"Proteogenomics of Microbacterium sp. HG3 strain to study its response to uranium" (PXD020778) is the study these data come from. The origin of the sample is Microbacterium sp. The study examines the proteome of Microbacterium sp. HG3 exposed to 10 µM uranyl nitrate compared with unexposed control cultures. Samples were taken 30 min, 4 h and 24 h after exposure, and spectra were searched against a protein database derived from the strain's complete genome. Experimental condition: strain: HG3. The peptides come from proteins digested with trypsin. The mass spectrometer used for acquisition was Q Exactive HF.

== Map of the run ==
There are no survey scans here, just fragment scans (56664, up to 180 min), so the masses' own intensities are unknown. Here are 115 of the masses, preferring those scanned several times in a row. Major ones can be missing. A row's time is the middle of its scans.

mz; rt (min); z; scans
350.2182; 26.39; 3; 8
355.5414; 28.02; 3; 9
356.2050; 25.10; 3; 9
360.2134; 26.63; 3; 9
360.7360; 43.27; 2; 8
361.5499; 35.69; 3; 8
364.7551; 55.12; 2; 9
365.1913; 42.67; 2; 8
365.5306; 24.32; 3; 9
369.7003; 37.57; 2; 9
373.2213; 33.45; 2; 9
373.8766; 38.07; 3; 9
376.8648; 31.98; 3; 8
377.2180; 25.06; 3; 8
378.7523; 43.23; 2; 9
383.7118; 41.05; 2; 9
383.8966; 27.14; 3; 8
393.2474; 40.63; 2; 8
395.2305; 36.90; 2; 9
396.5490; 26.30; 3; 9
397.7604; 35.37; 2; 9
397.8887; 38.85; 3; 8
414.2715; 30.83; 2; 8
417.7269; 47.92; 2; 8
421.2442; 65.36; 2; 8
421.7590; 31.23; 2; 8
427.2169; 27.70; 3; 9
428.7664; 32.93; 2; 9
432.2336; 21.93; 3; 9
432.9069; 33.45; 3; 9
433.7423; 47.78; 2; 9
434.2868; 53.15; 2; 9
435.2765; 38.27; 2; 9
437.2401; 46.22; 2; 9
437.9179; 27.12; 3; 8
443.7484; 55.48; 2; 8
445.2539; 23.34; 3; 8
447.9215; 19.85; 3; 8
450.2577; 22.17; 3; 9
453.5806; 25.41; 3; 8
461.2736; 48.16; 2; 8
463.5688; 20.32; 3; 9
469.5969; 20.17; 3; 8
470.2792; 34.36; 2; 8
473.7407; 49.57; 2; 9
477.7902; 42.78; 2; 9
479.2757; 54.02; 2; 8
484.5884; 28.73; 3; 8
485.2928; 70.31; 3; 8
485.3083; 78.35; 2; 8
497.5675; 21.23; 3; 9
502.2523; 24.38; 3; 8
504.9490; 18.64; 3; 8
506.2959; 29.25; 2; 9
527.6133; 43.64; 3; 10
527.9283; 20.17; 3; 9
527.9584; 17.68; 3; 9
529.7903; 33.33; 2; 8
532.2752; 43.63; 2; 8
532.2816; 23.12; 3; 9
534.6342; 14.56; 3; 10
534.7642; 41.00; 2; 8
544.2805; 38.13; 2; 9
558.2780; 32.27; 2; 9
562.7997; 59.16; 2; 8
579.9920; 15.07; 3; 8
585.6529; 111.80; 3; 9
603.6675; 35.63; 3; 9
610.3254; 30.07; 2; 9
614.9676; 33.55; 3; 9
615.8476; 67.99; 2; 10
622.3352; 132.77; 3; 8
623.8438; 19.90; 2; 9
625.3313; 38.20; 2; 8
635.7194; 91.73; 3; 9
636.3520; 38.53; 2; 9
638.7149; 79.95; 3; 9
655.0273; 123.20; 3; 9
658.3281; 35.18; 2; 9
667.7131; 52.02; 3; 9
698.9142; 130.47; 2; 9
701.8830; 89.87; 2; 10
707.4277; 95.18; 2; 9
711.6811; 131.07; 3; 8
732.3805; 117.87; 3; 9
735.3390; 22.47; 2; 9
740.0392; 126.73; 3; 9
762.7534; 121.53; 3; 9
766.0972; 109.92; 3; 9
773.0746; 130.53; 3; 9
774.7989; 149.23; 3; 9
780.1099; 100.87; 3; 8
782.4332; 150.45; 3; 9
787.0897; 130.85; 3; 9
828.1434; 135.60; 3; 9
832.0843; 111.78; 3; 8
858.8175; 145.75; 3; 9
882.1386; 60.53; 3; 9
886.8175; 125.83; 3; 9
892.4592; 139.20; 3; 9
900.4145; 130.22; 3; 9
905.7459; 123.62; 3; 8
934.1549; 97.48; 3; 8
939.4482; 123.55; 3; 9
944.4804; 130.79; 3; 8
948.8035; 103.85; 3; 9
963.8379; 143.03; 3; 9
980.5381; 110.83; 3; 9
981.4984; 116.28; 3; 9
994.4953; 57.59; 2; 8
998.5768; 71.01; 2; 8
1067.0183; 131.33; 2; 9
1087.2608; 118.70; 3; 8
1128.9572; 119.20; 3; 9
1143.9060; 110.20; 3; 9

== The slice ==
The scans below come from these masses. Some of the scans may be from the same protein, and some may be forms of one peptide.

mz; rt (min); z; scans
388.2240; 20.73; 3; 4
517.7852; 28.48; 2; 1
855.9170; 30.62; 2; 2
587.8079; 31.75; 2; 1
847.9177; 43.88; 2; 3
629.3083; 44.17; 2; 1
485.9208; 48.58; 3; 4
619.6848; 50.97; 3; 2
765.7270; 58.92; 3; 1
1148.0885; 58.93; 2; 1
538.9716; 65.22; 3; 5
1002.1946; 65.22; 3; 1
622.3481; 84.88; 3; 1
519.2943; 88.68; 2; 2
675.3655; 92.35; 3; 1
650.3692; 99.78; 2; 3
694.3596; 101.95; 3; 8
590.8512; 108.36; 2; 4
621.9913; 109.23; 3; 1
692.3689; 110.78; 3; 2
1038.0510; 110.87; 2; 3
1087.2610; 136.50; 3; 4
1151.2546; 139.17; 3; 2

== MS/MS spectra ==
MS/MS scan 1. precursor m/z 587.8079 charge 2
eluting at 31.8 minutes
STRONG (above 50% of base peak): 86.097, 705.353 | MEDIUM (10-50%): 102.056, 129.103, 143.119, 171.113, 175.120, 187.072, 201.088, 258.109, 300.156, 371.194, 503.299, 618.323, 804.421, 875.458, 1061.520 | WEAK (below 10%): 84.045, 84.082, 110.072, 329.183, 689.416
Peak identities: y1 (175.120), y5 (503.299), y6 (618.323), y7 (705.353), y8 (804.421), y9 (875.458), y11 (1061.520), b2 (171.113), b3 (300.156), b4 (371.194), a2 (143.119), GE internal (187.072), EA internal (201.088), GEA internal (258.109), ASGL internal (329.183), E-H2O immonium (84.045), L/I immonium (86.097), E immonium (102.056)
Plausible peptides: {"IGEAVSDASGLR": "confident"}

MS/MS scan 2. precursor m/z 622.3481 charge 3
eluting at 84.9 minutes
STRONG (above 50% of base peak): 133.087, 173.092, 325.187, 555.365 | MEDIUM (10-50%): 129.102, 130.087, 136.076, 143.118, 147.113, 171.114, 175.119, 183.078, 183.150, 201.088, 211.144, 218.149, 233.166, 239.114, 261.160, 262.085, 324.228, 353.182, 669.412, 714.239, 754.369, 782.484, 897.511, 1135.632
Peak identities: y1 (175.119), y5 (555.365), y6 (669.412), y7 (782.484), y8 (897.511), y10 (1135.632), b2 (201.088), b2-H2O (183.078), b4-H2O (353.182), a2 (173.092), AV-CO internal (143.118), AV internal (171.114), PI-CO internal (183.150), PI internal (211.144), LF-CO internal (233.166), TH internal (239.114), LF internal (261.160), PIL internal (324.228), INP internal (325.187)
Plausible peptides: {"EAAVLFVTHDINPILGR": "probable"}

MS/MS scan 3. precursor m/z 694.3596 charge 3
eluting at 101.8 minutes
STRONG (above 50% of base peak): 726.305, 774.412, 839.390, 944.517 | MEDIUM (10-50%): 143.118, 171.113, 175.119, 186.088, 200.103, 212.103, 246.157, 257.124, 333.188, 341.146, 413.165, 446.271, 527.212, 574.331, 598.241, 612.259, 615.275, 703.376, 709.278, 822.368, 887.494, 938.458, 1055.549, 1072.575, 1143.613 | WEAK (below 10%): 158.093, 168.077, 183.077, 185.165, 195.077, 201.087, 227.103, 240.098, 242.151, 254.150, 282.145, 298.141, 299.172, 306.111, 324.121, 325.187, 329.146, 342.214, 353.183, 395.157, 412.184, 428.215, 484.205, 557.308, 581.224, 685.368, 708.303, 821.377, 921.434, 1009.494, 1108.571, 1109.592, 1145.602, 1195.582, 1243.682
Peak identities: y1 (175.119), y2 (246.157), y3 (333.188), y4 (446.271), y5 (574.331), y6 (703.376), y7 (774.412), y8 (887.494), y9 (944.517), y10 (1072.575), y11 (1143.613), b2 (212.103), b3 (341.146), b4 (412.184), b5 (527.212), b6 (598.241), b7 (726.305), b8 (839.390), b9 (938.458), b10 (1009.494), y1-NH3 (158.093), y5-NH3 (557.308), y6-H2O (685.368), y10-NH3 (1055.549), b2-NH3 (195.077), b3-NH3 (324.121), b4-NH3 (395.157), b6-NH3 (581.224), b7-NH3 (709.278), b8-H2O (821.377), b8-NH3 (822.368), b9-NH3 (921.434), VA-CO internal (143.118), VA internal (171.113), EA-H2O internal (183.077), QG internal (186.088), AQ internal (200.103), EA internal (201.087), PE internal (227.103), QL internal (242.151), AQG internal (257.124), PEA internal (298.141), VAQ internal (299.172), AEQ internal (329.146), PEAD internal (413.165), DAQL internal (428.215), PEADA internal (484.205), PEADAQ internal (612.259)
Plausible peptides: {"NPEADAQLVAQGIAEQLSAR": "confident"}

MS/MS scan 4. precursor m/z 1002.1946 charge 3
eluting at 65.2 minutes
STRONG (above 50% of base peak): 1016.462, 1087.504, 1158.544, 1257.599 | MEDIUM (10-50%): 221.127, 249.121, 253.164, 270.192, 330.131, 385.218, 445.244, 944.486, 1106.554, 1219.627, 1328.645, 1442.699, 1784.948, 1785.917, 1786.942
Peak identities: none
Plausible peptides: unassigned

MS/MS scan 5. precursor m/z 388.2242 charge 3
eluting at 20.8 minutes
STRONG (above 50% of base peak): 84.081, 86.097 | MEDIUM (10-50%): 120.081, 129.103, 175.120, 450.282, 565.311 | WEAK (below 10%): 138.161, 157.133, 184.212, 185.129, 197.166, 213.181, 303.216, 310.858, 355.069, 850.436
Peak identities: y1 (175.120), y2 (303.216), y3 (450.282), y4 (565.311), y7 (850.436), LA-CO internal (157.133), LA internal (185.129), K-NH3 immonium (84.081), L/I immonium (86.097), F immonium (120.081)
Plausible peptides: {"KLAGDLDFKR": "confident"}

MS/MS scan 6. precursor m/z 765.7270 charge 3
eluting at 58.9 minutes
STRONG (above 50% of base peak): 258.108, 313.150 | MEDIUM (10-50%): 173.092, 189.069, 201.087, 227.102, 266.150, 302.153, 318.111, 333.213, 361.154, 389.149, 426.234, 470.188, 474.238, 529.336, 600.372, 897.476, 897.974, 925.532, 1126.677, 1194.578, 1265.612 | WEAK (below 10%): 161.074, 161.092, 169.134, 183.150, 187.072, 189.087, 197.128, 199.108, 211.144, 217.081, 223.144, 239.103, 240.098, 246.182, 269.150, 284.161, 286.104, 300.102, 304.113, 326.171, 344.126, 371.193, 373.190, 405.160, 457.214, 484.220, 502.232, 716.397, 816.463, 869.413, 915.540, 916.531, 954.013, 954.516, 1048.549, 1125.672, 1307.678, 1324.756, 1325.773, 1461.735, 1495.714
Peak identities: y2 (246.182), y3 (333.213), y5 (529.336), y6 (600.372), y9 (925.532), y13 (1324.756), y17(2+) (897.476), y18(2+) (954.013), b2 (201.087), b3 (258.108), b4 (389.149), b5 (502.232), b3-H2O (240.098), b5-H2O (484.220), a2 (173.092), a4 (361.154), a5 (474.238), GM-CO internal (161.074), VP-CO internal (169.134), LP-CO internal (183.150), EG internal (187.072), GM internal (189.069), VP internal (197.128), PE-CO internal (199.108), LP internal (211.144), PE internal (227.102), PVS-H2O internal (266.150), PVS internal (284.161), EGM-H2O internal (300.102), GML internal (302.153), EGM internal (318.111), PLD internal (326.171), PEQD internal (470.188), y17(2+) M+1 (897.974), y18(2+) M+1 (954.516)
Plausible peptides: {"AEGMLPEQDGSRVPLDAPVSVK": "probable"}

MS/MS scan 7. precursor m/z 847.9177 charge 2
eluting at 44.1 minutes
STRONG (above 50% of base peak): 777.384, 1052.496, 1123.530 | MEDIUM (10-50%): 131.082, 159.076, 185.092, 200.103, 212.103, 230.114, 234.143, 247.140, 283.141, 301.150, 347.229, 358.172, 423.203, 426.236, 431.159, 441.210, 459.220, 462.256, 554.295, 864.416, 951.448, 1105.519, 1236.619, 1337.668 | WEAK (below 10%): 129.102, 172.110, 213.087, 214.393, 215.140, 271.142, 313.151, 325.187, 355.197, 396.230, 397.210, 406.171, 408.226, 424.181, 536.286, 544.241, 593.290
Peak identities: y2 (234.143), y3 (347.229), y4 (462.256), y5 (593.290), y7 (777.384), y8 (864.416), y9 (951.448), y10 (1052.496), y11 (1123.530), y12 (1236.619), y13 (1337.668), b2 (159.076), b3 (230.114), b4 (358.172), b5 (459.220), y1-H2O (129.102), y11-H2O (1105.519), b3-H2O (212.103), b5-H2O (441.210), b6-H2O (554.295), a2 (131.082), AQ-CO internal (172.110), SP internal (185.092), AQ internal (200.103), TL internal (215.140), AAQ internal (271.142), AQT-H2O internal (283.141), AQT internal (301.150), PSMD internal (431.159), PSMDI internal (544.241)
Plausible peptides: {"SAAQTLATSSPSMDISK": "confident"}

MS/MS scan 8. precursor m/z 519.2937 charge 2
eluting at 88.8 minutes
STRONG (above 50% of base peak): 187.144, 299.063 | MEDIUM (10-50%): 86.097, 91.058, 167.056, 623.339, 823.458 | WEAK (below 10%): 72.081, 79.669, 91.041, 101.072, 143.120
Peak identities: y5 (623.339), y7 (823.458), a2 (187.144), L/I immonium (86.097)
Plausible peptides: {"TISIGMFLR": "probable"}

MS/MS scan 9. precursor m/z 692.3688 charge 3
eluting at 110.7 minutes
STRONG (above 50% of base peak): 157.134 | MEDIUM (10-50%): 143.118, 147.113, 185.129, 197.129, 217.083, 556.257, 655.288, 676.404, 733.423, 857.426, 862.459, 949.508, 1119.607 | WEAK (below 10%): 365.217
Peak identities: y1 (147.113), y3 (365.217), y6 (676.404), y7 (733.423), y9 (949.508), y11 (1119.607), b2 (185.129), b8 (857.426), a2 (157.134), SE internal (217.083)
Plausible peptides: {"AIDDDLTLVGLSEGPTLAFK": "probable"}

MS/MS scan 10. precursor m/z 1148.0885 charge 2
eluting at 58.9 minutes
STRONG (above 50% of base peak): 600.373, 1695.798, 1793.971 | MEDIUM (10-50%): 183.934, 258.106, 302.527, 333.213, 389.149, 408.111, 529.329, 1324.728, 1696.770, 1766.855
The same neutral mass as scan 6, at another charge and at about the same time. Recurring here: scan 6's b3, b4, y3, y5 and y6.
Peak identities: y3 (333.213), y5 (529.329), y6 (600.373), y17 (1793.971), b3 (258.106), b4 (389.149), b16 (1695.798), b17 (1766.855)
Plausible peptides: {"AEGMLPEQDGSRVPLDAPVSVK": "probable"}

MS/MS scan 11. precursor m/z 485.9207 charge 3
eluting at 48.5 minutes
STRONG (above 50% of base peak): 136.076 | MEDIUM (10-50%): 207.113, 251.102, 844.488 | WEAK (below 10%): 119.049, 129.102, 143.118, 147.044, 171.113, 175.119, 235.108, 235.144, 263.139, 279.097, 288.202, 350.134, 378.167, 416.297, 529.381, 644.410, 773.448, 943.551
Peak identities: y1 (175.119), y2 (288.202), y3 (416.297), y4 (529.381), y5 (644.410), y6 (773.448), y7 (844.488), y8 (943.551), b2 (235.108), b3 (350.134), a2 (207.113), VA-CO internal (143.118), VA internal (171.113), YV-CO internal (235.144), DY-CO internal (251.102), YV internal (263.139), DY internal (279.097), DYV internal (378.167), Y immonium (136.076)
Plausible peptides: {"YADYVAEDIKIR": "confident"}

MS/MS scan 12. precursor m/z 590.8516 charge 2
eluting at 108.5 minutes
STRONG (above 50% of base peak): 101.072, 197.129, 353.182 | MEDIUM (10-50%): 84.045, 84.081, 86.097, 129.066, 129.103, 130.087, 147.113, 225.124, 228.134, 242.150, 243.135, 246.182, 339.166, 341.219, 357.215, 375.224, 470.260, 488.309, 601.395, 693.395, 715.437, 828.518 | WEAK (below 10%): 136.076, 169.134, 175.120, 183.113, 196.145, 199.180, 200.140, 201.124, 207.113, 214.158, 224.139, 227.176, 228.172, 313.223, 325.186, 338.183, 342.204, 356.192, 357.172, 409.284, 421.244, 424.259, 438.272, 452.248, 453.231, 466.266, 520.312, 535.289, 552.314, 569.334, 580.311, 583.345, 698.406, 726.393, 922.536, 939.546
Peak identities: y1 (147.113), y2 (246.182), y3 (375.224), y4 (488.309), y5 (601.395), y6 (715.437), y7 (828.518), b2 (225.124), b3 (353.182), b4 (466.266), b5 (580.311), b6 (693.395), y1-H2O (129.103), y1-NH3 (130.087), y2-H2O (228.172), y3-H2O (357.215), y6-NH3 (698.406), y8-NH3 (939.546), b2-H2O (207.113), a1 (84.045), a2 (197.129), a3 (325.186), a4 (438.272), a5 (552.314), IL-CO internal (199.180), LN-CO internal (200.140), IQ-CO internal (214.158), IL internal (227.176), LN internal (228.134), IQ internal (242.150), LE internal (243.135), LNI internal (341.219), LEV internal (342.204), QLN internal (356.192), NILE internal (470.260), K-NH3 immonium (84.081), L/I immonium (86.097), Q immonium (101.072)
Plausible peptides: {"(pyro)-QIQLNILEVK": "confident"}

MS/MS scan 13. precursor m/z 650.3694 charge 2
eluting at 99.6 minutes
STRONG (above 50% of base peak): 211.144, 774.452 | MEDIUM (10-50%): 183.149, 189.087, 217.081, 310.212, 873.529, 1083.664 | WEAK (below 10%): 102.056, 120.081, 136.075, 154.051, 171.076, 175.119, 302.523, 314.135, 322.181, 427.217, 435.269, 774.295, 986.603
Peak identities: y1 (175.119), y3 (435.269), y6 (774.452), y7 (873.529), y8 (986.603), y9 (1083.664), b2 (217.081), b3 (314.135), b4 (427.217), a2 (189.087), PL-CO internal (183.149), PL internal (211.144), PLV internal (310.212), E immonium (102.056), F immonium (120.081)
Plausible peptides: {"SEPLVPLELFR": "confident"}

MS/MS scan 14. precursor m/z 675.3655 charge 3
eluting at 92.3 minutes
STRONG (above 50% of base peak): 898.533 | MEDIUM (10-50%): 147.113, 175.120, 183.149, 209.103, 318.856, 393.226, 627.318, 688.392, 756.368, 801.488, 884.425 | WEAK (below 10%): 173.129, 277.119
Peak identities: y1 (175.120), y6 (688.392), y7 (801.488), y8 (898.533), b2 (209.103), b4 (393.226), b6 (627.318), b7 (756.368), b8 (884.425), FE internal (277.119)
Plausible peptides: {"HAALSFEQLEPLGELTLR": "confident"}

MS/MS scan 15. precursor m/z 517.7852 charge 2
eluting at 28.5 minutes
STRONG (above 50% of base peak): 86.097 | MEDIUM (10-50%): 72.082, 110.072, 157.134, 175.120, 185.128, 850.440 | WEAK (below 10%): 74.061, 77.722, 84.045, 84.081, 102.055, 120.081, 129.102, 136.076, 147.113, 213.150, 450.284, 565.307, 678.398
Against scan 5, the neutral mass is about 128.09 Da lighter. The peaks in common include that scan's y1, y3, y4 and y7.
Peak identities: y1 (175.120), y3 (450.284), y4 (565.307), y5 (678.398), y7 (850.440), b2 (185.128), a2 (157.134), K-NH3 immonium (84.081), L/I immonium (86.097), F immonium (120.081)
Plausible peptides: {"LAGDLDFKR": "confident"}

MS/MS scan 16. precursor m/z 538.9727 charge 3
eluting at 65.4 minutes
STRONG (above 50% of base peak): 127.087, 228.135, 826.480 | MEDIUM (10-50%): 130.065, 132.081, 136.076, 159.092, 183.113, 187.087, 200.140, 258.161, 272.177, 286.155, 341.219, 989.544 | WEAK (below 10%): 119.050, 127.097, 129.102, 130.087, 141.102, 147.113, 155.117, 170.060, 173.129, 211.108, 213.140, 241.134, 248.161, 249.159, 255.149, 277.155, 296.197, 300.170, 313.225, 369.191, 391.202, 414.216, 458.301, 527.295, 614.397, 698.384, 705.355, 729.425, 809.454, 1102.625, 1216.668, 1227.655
Peak identities: y1 (147.113), y2 (248.161), y4 (458.301), y5 (614.397), y6 (729.425), y7 (826.480), y8 (989.544), y9 (1102.625), y10 (1216.668), b2 (286.155), y1-H2O (129.102), y1-NH3 (130.087), y7-NH3 (809.454), a2 (258.161), IN-CO internal (200.140), IN internal (228.135), IY-CO internal (249.159), WI-CO internal (272.177), IY internal (277.155), WI internal (300.170), INI internal (341.219), PDR internal (369.191), WIN internal (414.216), WINI internal (527.295), Y immonium (136.076), W immonium (159.092)
Plausible peptides: {"VWINIYPDRPLTK": "confident"}

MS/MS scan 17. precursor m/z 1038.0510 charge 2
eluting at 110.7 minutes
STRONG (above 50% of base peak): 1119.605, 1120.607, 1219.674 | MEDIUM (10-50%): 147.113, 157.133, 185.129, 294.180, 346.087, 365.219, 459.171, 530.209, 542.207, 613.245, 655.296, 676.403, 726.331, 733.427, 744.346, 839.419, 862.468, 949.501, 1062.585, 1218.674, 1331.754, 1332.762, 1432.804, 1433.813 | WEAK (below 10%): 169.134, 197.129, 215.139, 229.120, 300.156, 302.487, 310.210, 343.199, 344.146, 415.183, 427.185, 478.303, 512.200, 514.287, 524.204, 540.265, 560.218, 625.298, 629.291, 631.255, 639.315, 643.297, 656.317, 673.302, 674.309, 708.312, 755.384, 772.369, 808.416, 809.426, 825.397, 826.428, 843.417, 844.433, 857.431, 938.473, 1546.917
The same neutral mass as scan 9, at another charge and at about the same time. Shared peaks include scan 9's b2, b8, y1, y3, y6, y7, y9 and y11.
Peak identities: y1 (147.113), y2 (294.180), y3 (365.219), y4 (478.303), y6 (676.403), y7 (733.427), y8 (862.468), y9 (949.501), y10 (1062.585), y11 (1119.605), y12 (1218.674), y13 (1331.754), y14 (1432.804), b2 (185.129), b3 (300.156), b4 (415.183), b5 (530.209), b6 (643.297), b7 (744.346), b8 (857.431), b5-H2O (512.200), b7-H2O (726.331), b8-H2O (839.419), a2 (157.133), LT-H2O internal (197.129), LT internal (215.139), ID internal (229.120), IDD internal (344.146), DDD internal (346.087), IDDD internal (459.171), y11 M+1 (1120.607)
Plausible peptides: {"AIDDDLTLVGLSEGPTLAFK": "confident"}

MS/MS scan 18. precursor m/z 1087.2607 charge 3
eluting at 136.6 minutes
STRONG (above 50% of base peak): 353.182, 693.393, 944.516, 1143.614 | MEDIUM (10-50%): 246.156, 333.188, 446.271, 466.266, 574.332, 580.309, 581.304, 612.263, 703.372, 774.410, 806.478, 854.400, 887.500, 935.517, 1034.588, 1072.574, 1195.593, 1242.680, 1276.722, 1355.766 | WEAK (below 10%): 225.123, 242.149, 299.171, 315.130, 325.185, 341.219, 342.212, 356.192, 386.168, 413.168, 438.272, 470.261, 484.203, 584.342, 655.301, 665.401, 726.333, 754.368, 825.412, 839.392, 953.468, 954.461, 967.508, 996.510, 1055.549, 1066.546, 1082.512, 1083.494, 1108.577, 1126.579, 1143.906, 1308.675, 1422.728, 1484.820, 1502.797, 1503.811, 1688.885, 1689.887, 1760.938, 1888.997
Against scan 3, the neutral mass is about 1178.70 Da heavier. The peaks in common include scan 3's y4, y5, y6, y7, y8, y9, y10 and y11.
Peak identities: y2 (246.156), y3 (333.188), y4 (446.271), y5 (574.332), y6 (703.372), y7 (774.410), y8 (887.500), y9 (944.516), y10 (1072.574), y11 (1143.614), y12 (1242.680), y13 (1355.766), b2 (242.149), y10-NH3 (1055.549), y11-NH3 (1126.579), b2-NH3 (225.123), b3-NH3 (353.182), b4-NH3 (466.266), b5-NH3 (580.309), b6-NH3 (693.393), b7-NH3 (806.478), b8-NH3 (935.517), b9-NH3 (1034.588), b11-NH3 (1276.722), b15-NH3 (1688.885), a3 (342.212), VAQ internal (299.171), DAQ internal (315.130), LNI internal (341.219), QLN internal (356.192), ADAQ internal (386.168), PEAD internal (413.168), NILE internal (470.261), PEADA internal (484.203), PEADAQ internal (612.263), b15-NH3 M+1 (1689.887)
Plausible peptides: {"QIQLNILEVKNPEADAQLVAQGIAEQLSAR": "probable"}

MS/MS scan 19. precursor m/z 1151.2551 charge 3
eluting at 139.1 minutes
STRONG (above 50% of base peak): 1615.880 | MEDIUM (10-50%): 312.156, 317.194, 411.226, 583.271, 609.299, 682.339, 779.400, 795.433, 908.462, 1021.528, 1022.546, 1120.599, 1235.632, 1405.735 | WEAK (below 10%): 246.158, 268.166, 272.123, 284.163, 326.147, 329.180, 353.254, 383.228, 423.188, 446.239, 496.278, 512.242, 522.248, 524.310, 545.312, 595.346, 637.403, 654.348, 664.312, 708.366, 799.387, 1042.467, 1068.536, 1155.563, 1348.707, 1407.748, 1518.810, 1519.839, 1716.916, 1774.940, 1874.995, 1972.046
Peak identities: y2 (246.158), y3 (317.194), y4 (446.239), y5 (609.299), y6 (708.366), y7 (779.400), y8 (908.462), y9 (1021.528), y10 (1120.599), y11 (1235.632), y12 (1348.707), y13 (1405.735), y14 (1518.810), y15 (1615.880), y16 (1716.916), y18 (1874.995), y19 (1972.046), b3 (272.123), b6 (583.271), b7 (682.339), b8 (795.433), b10 (1068.536), b11 (1155.563), a7 (654.348), PLG internal (268.166), PDV internal (312.156), PNN internal (326.147), PDVV internal (411.226), PLGLD internal (496.278), PDVVI internal (524.310), PLGLDV internal (595.346)
Plausible peptides: {"AAEPDVVILC(cam)SPNNPTGTPLGLDVIEAVYEAAR": "confident"}

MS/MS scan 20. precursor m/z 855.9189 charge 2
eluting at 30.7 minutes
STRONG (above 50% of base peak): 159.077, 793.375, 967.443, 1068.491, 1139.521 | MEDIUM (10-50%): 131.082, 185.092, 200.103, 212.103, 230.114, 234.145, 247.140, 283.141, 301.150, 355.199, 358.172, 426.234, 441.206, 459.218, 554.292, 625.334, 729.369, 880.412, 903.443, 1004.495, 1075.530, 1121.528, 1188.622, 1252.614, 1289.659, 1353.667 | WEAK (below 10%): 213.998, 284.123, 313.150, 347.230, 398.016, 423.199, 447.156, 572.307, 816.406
Compared with scan 7, the neutral mass is about 16.00 Da heavier. Recurring here: that scan's b2, b3, b4, b5, y2 and y3. Shifted by that mass: that scan's y7 to 793.375, y8 to 880.412, y9 to 967.443, y10 to 1068.491, y11 to 1139.521.
Peak identities: y2 (234.145), y3 (347.230), y7 (793.375), y8 (880.412), y9 (967.443), y10 (1068.491), y11 (1139.521), y12 (1252.614), y13 (1353.667), b2 (159.077), b3 (230.114), b4 (358.172), b5 (459.218), b6 (572.307), y8-CH4SO (816.406), y9-CH4SO (903.443), y10-CH4SO (1004.495), y11-CH4SO (1075.530), y11-H2O (1121.528), y12-CH4SO (1188.622), y13-CH4SO (1289.659), b3-H2O (212.103), b5-H2O (441.206), b6-H2O (554.292), b7-H2O (625.334), a2 (131.082), SP internal (185.092), AQ internal (200.103), AQT-H2O internal (283.141), AQT internal (301.150), PSM(ox)D internal (447.156)
Plausible peptides: {"SAAQTLATSSPSM(ox)DISK": "confident"}

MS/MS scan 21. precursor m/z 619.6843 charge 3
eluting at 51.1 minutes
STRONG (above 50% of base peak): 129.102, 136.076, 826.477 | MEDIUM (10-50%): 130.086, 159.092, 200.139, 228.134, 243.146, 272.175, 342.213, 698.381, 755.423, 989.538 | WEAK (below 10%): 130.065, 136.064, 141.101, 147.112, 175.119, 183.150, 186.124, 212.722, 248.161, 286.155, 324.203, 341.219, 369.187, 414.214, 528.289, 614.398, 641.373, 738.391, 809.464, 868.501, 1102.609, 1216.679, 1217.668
Against scan 16, this peptide measures about 242.13 Da heavier. Recurring here: that scan's y1, y2, y5, y7, y8, y9 and y10. Shifted by that mass: that scan's b2 to 528.289 (b5 here).
Peak identities: y1 (147.112), y2 (248.161), y5 (614.398), y7 (826.477), y8 (989.538), y9 (1102.609), y10 (1216.679), b3 (243.146), b4 (342.213), b5 (528.289), b6 (641.373), b7 (755.423), b8 (868.501), y1-H2O (129.102), y1-NH3 (130.086), y7-NH3 (809.464), b4-H2O (324.203), b7-NH3 (738.391), GK internal (186.124), IN-CO internal (200.139), IN internal (228.134), VW internal (286.155), INI internal (341.219), PDR internal (369.187), WIN internal (414.214), Y immonium (136.076), W immonium (159.092)
Plausible peptides: {"GGKVWINIYPDRPLTK": "confident"}

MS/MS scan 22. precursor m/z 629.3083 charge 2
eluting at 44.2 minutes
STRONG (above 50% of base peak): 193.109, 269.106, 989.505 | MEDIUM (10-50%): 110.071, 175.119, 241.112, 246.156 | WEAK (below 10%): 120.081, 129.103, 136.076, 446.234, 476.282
Peak identities: y1 (175.119), y4 (476.282), y9 (989.505), b2 (269.106), a2 (241.112), H immonium (110.071), F immonium (120.081)
Plausible peptides: {"HMPFGPDSLTR": "probable"}

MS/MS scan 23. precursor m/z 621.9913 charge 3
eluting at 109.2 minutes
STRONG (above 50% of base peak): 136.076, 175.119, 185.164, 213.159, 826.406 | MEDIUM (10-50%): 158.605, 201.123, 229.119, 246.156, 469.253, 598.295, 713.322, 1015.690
Peak identities: y1 (175.119), y3 (469.253), y4 (598.295), y5 (713.322), y6 (826.406), b2 (213.159), a2 (185.164), LD-CO internal (201.123), LD internal (229.119)
Plausible peptides: {"LVLAANENNVLDEFFR": "probable"}

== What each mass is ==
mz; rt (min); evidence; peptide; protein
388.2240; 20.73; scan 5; KLAGDLDFKR; thrC
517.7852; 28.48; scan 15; LAGDLDFKR; thrC
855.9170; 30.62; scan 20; SAAQTLATSSPSM(ox)DISK; thrC
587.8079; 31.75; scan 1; IGEAVSDASGLR; -
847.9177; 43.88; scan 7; SAAQTLATSSPSMDISK; thrC
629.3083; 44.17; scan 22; HMPFGPDSLTR; Mrp/NBP35 family ATP-binding protein (A0ACD4B2Y5)
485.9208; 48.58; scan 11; YADYVAEDIKIR; rpsC
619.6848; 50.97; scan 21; GGKVWINIYPDRPLTK; rplP
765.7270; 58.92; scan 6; AEGMLPEQDGSRVPLDAPVSVK; -
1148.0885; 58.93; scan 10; AEGMLPEQDGSRVPLDAPVSVK; -
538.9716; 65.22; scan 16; VWINIYPDRPLTK; rplP
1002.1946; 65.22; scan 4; not assigned; -
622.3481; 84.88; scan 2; EAAVLFVTHDINPILGR; Metal ABC transporter ATP-binding protein (A0AAD3ZZ03)
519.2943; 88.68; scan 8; TISIGMFLR; Mrp/NBP35 family ATP-binding protein (A0ACD4B2Y5)
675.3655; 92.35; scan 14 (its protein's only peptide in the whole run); HAALSFEQLEPLGELTLR; Segregation and condensation protein A (A0AAJ5VDE3) (rests on one peptide)
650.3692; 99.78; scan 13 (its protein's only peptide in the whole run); SEPLVPLELFR; MFS transporter (A0AAD3X0M6) (rests on one peptide)
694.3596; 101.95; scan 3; NPEADAQLVAQGIAEQLSAR; rpsC
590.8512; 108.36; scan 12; (pyro)-QIQLNILEVK; rpsC
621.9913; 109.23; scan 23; LVLAANENNVLDEFFR; thrC
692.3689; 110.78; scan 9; AIDDDLTLVGLSEGPTLAFK; thrC
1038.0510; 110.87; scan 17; AIDDDLTLVGLSEGPTLAFK; thrC
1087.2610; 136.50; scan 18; QIQLNILEVKNPEADAQLVAQGIAEQLSAR; rpsC
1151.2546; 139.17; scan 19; AAEPDVVILC(cam)SPNNPTGTPLGLDVIEAVYEAAR; -

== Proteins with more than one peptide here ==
- Scans 3, 11, 12 and 18: 4 peptides of 30S ribosomal protein S3 (rpsC, A0ACD4B4N2, Microbacterium maritypicum). These scans cover residues 33-44 and 102-131 of its 251 residues.
- Scans 5, 7, 9, 15, 17, 20 and 23: 5 peptides of Threonine synthase (thrC, A0A4Y4B651, Microbacterium maritypicum). These scans cover residues 91-110, 201-210, 276-291 and 299-315 of its 467 residues.
- Scans 8 and 22: 2 peptides of Mrp/NBP35 family ATP-binding protein (NMQ05_11730, A0ACD4B2Y5, Microbacterium maritypicum). These scans cover residues 100-110 and 182-190 of its 373 residues.
- Scans 16 and 21: 2 peptides of 50S ribosomal protein L16 (rplP, A0ACD4B4L4, Microbacterium maritypicum). These scans cover residues 61-76 of its 139 residues.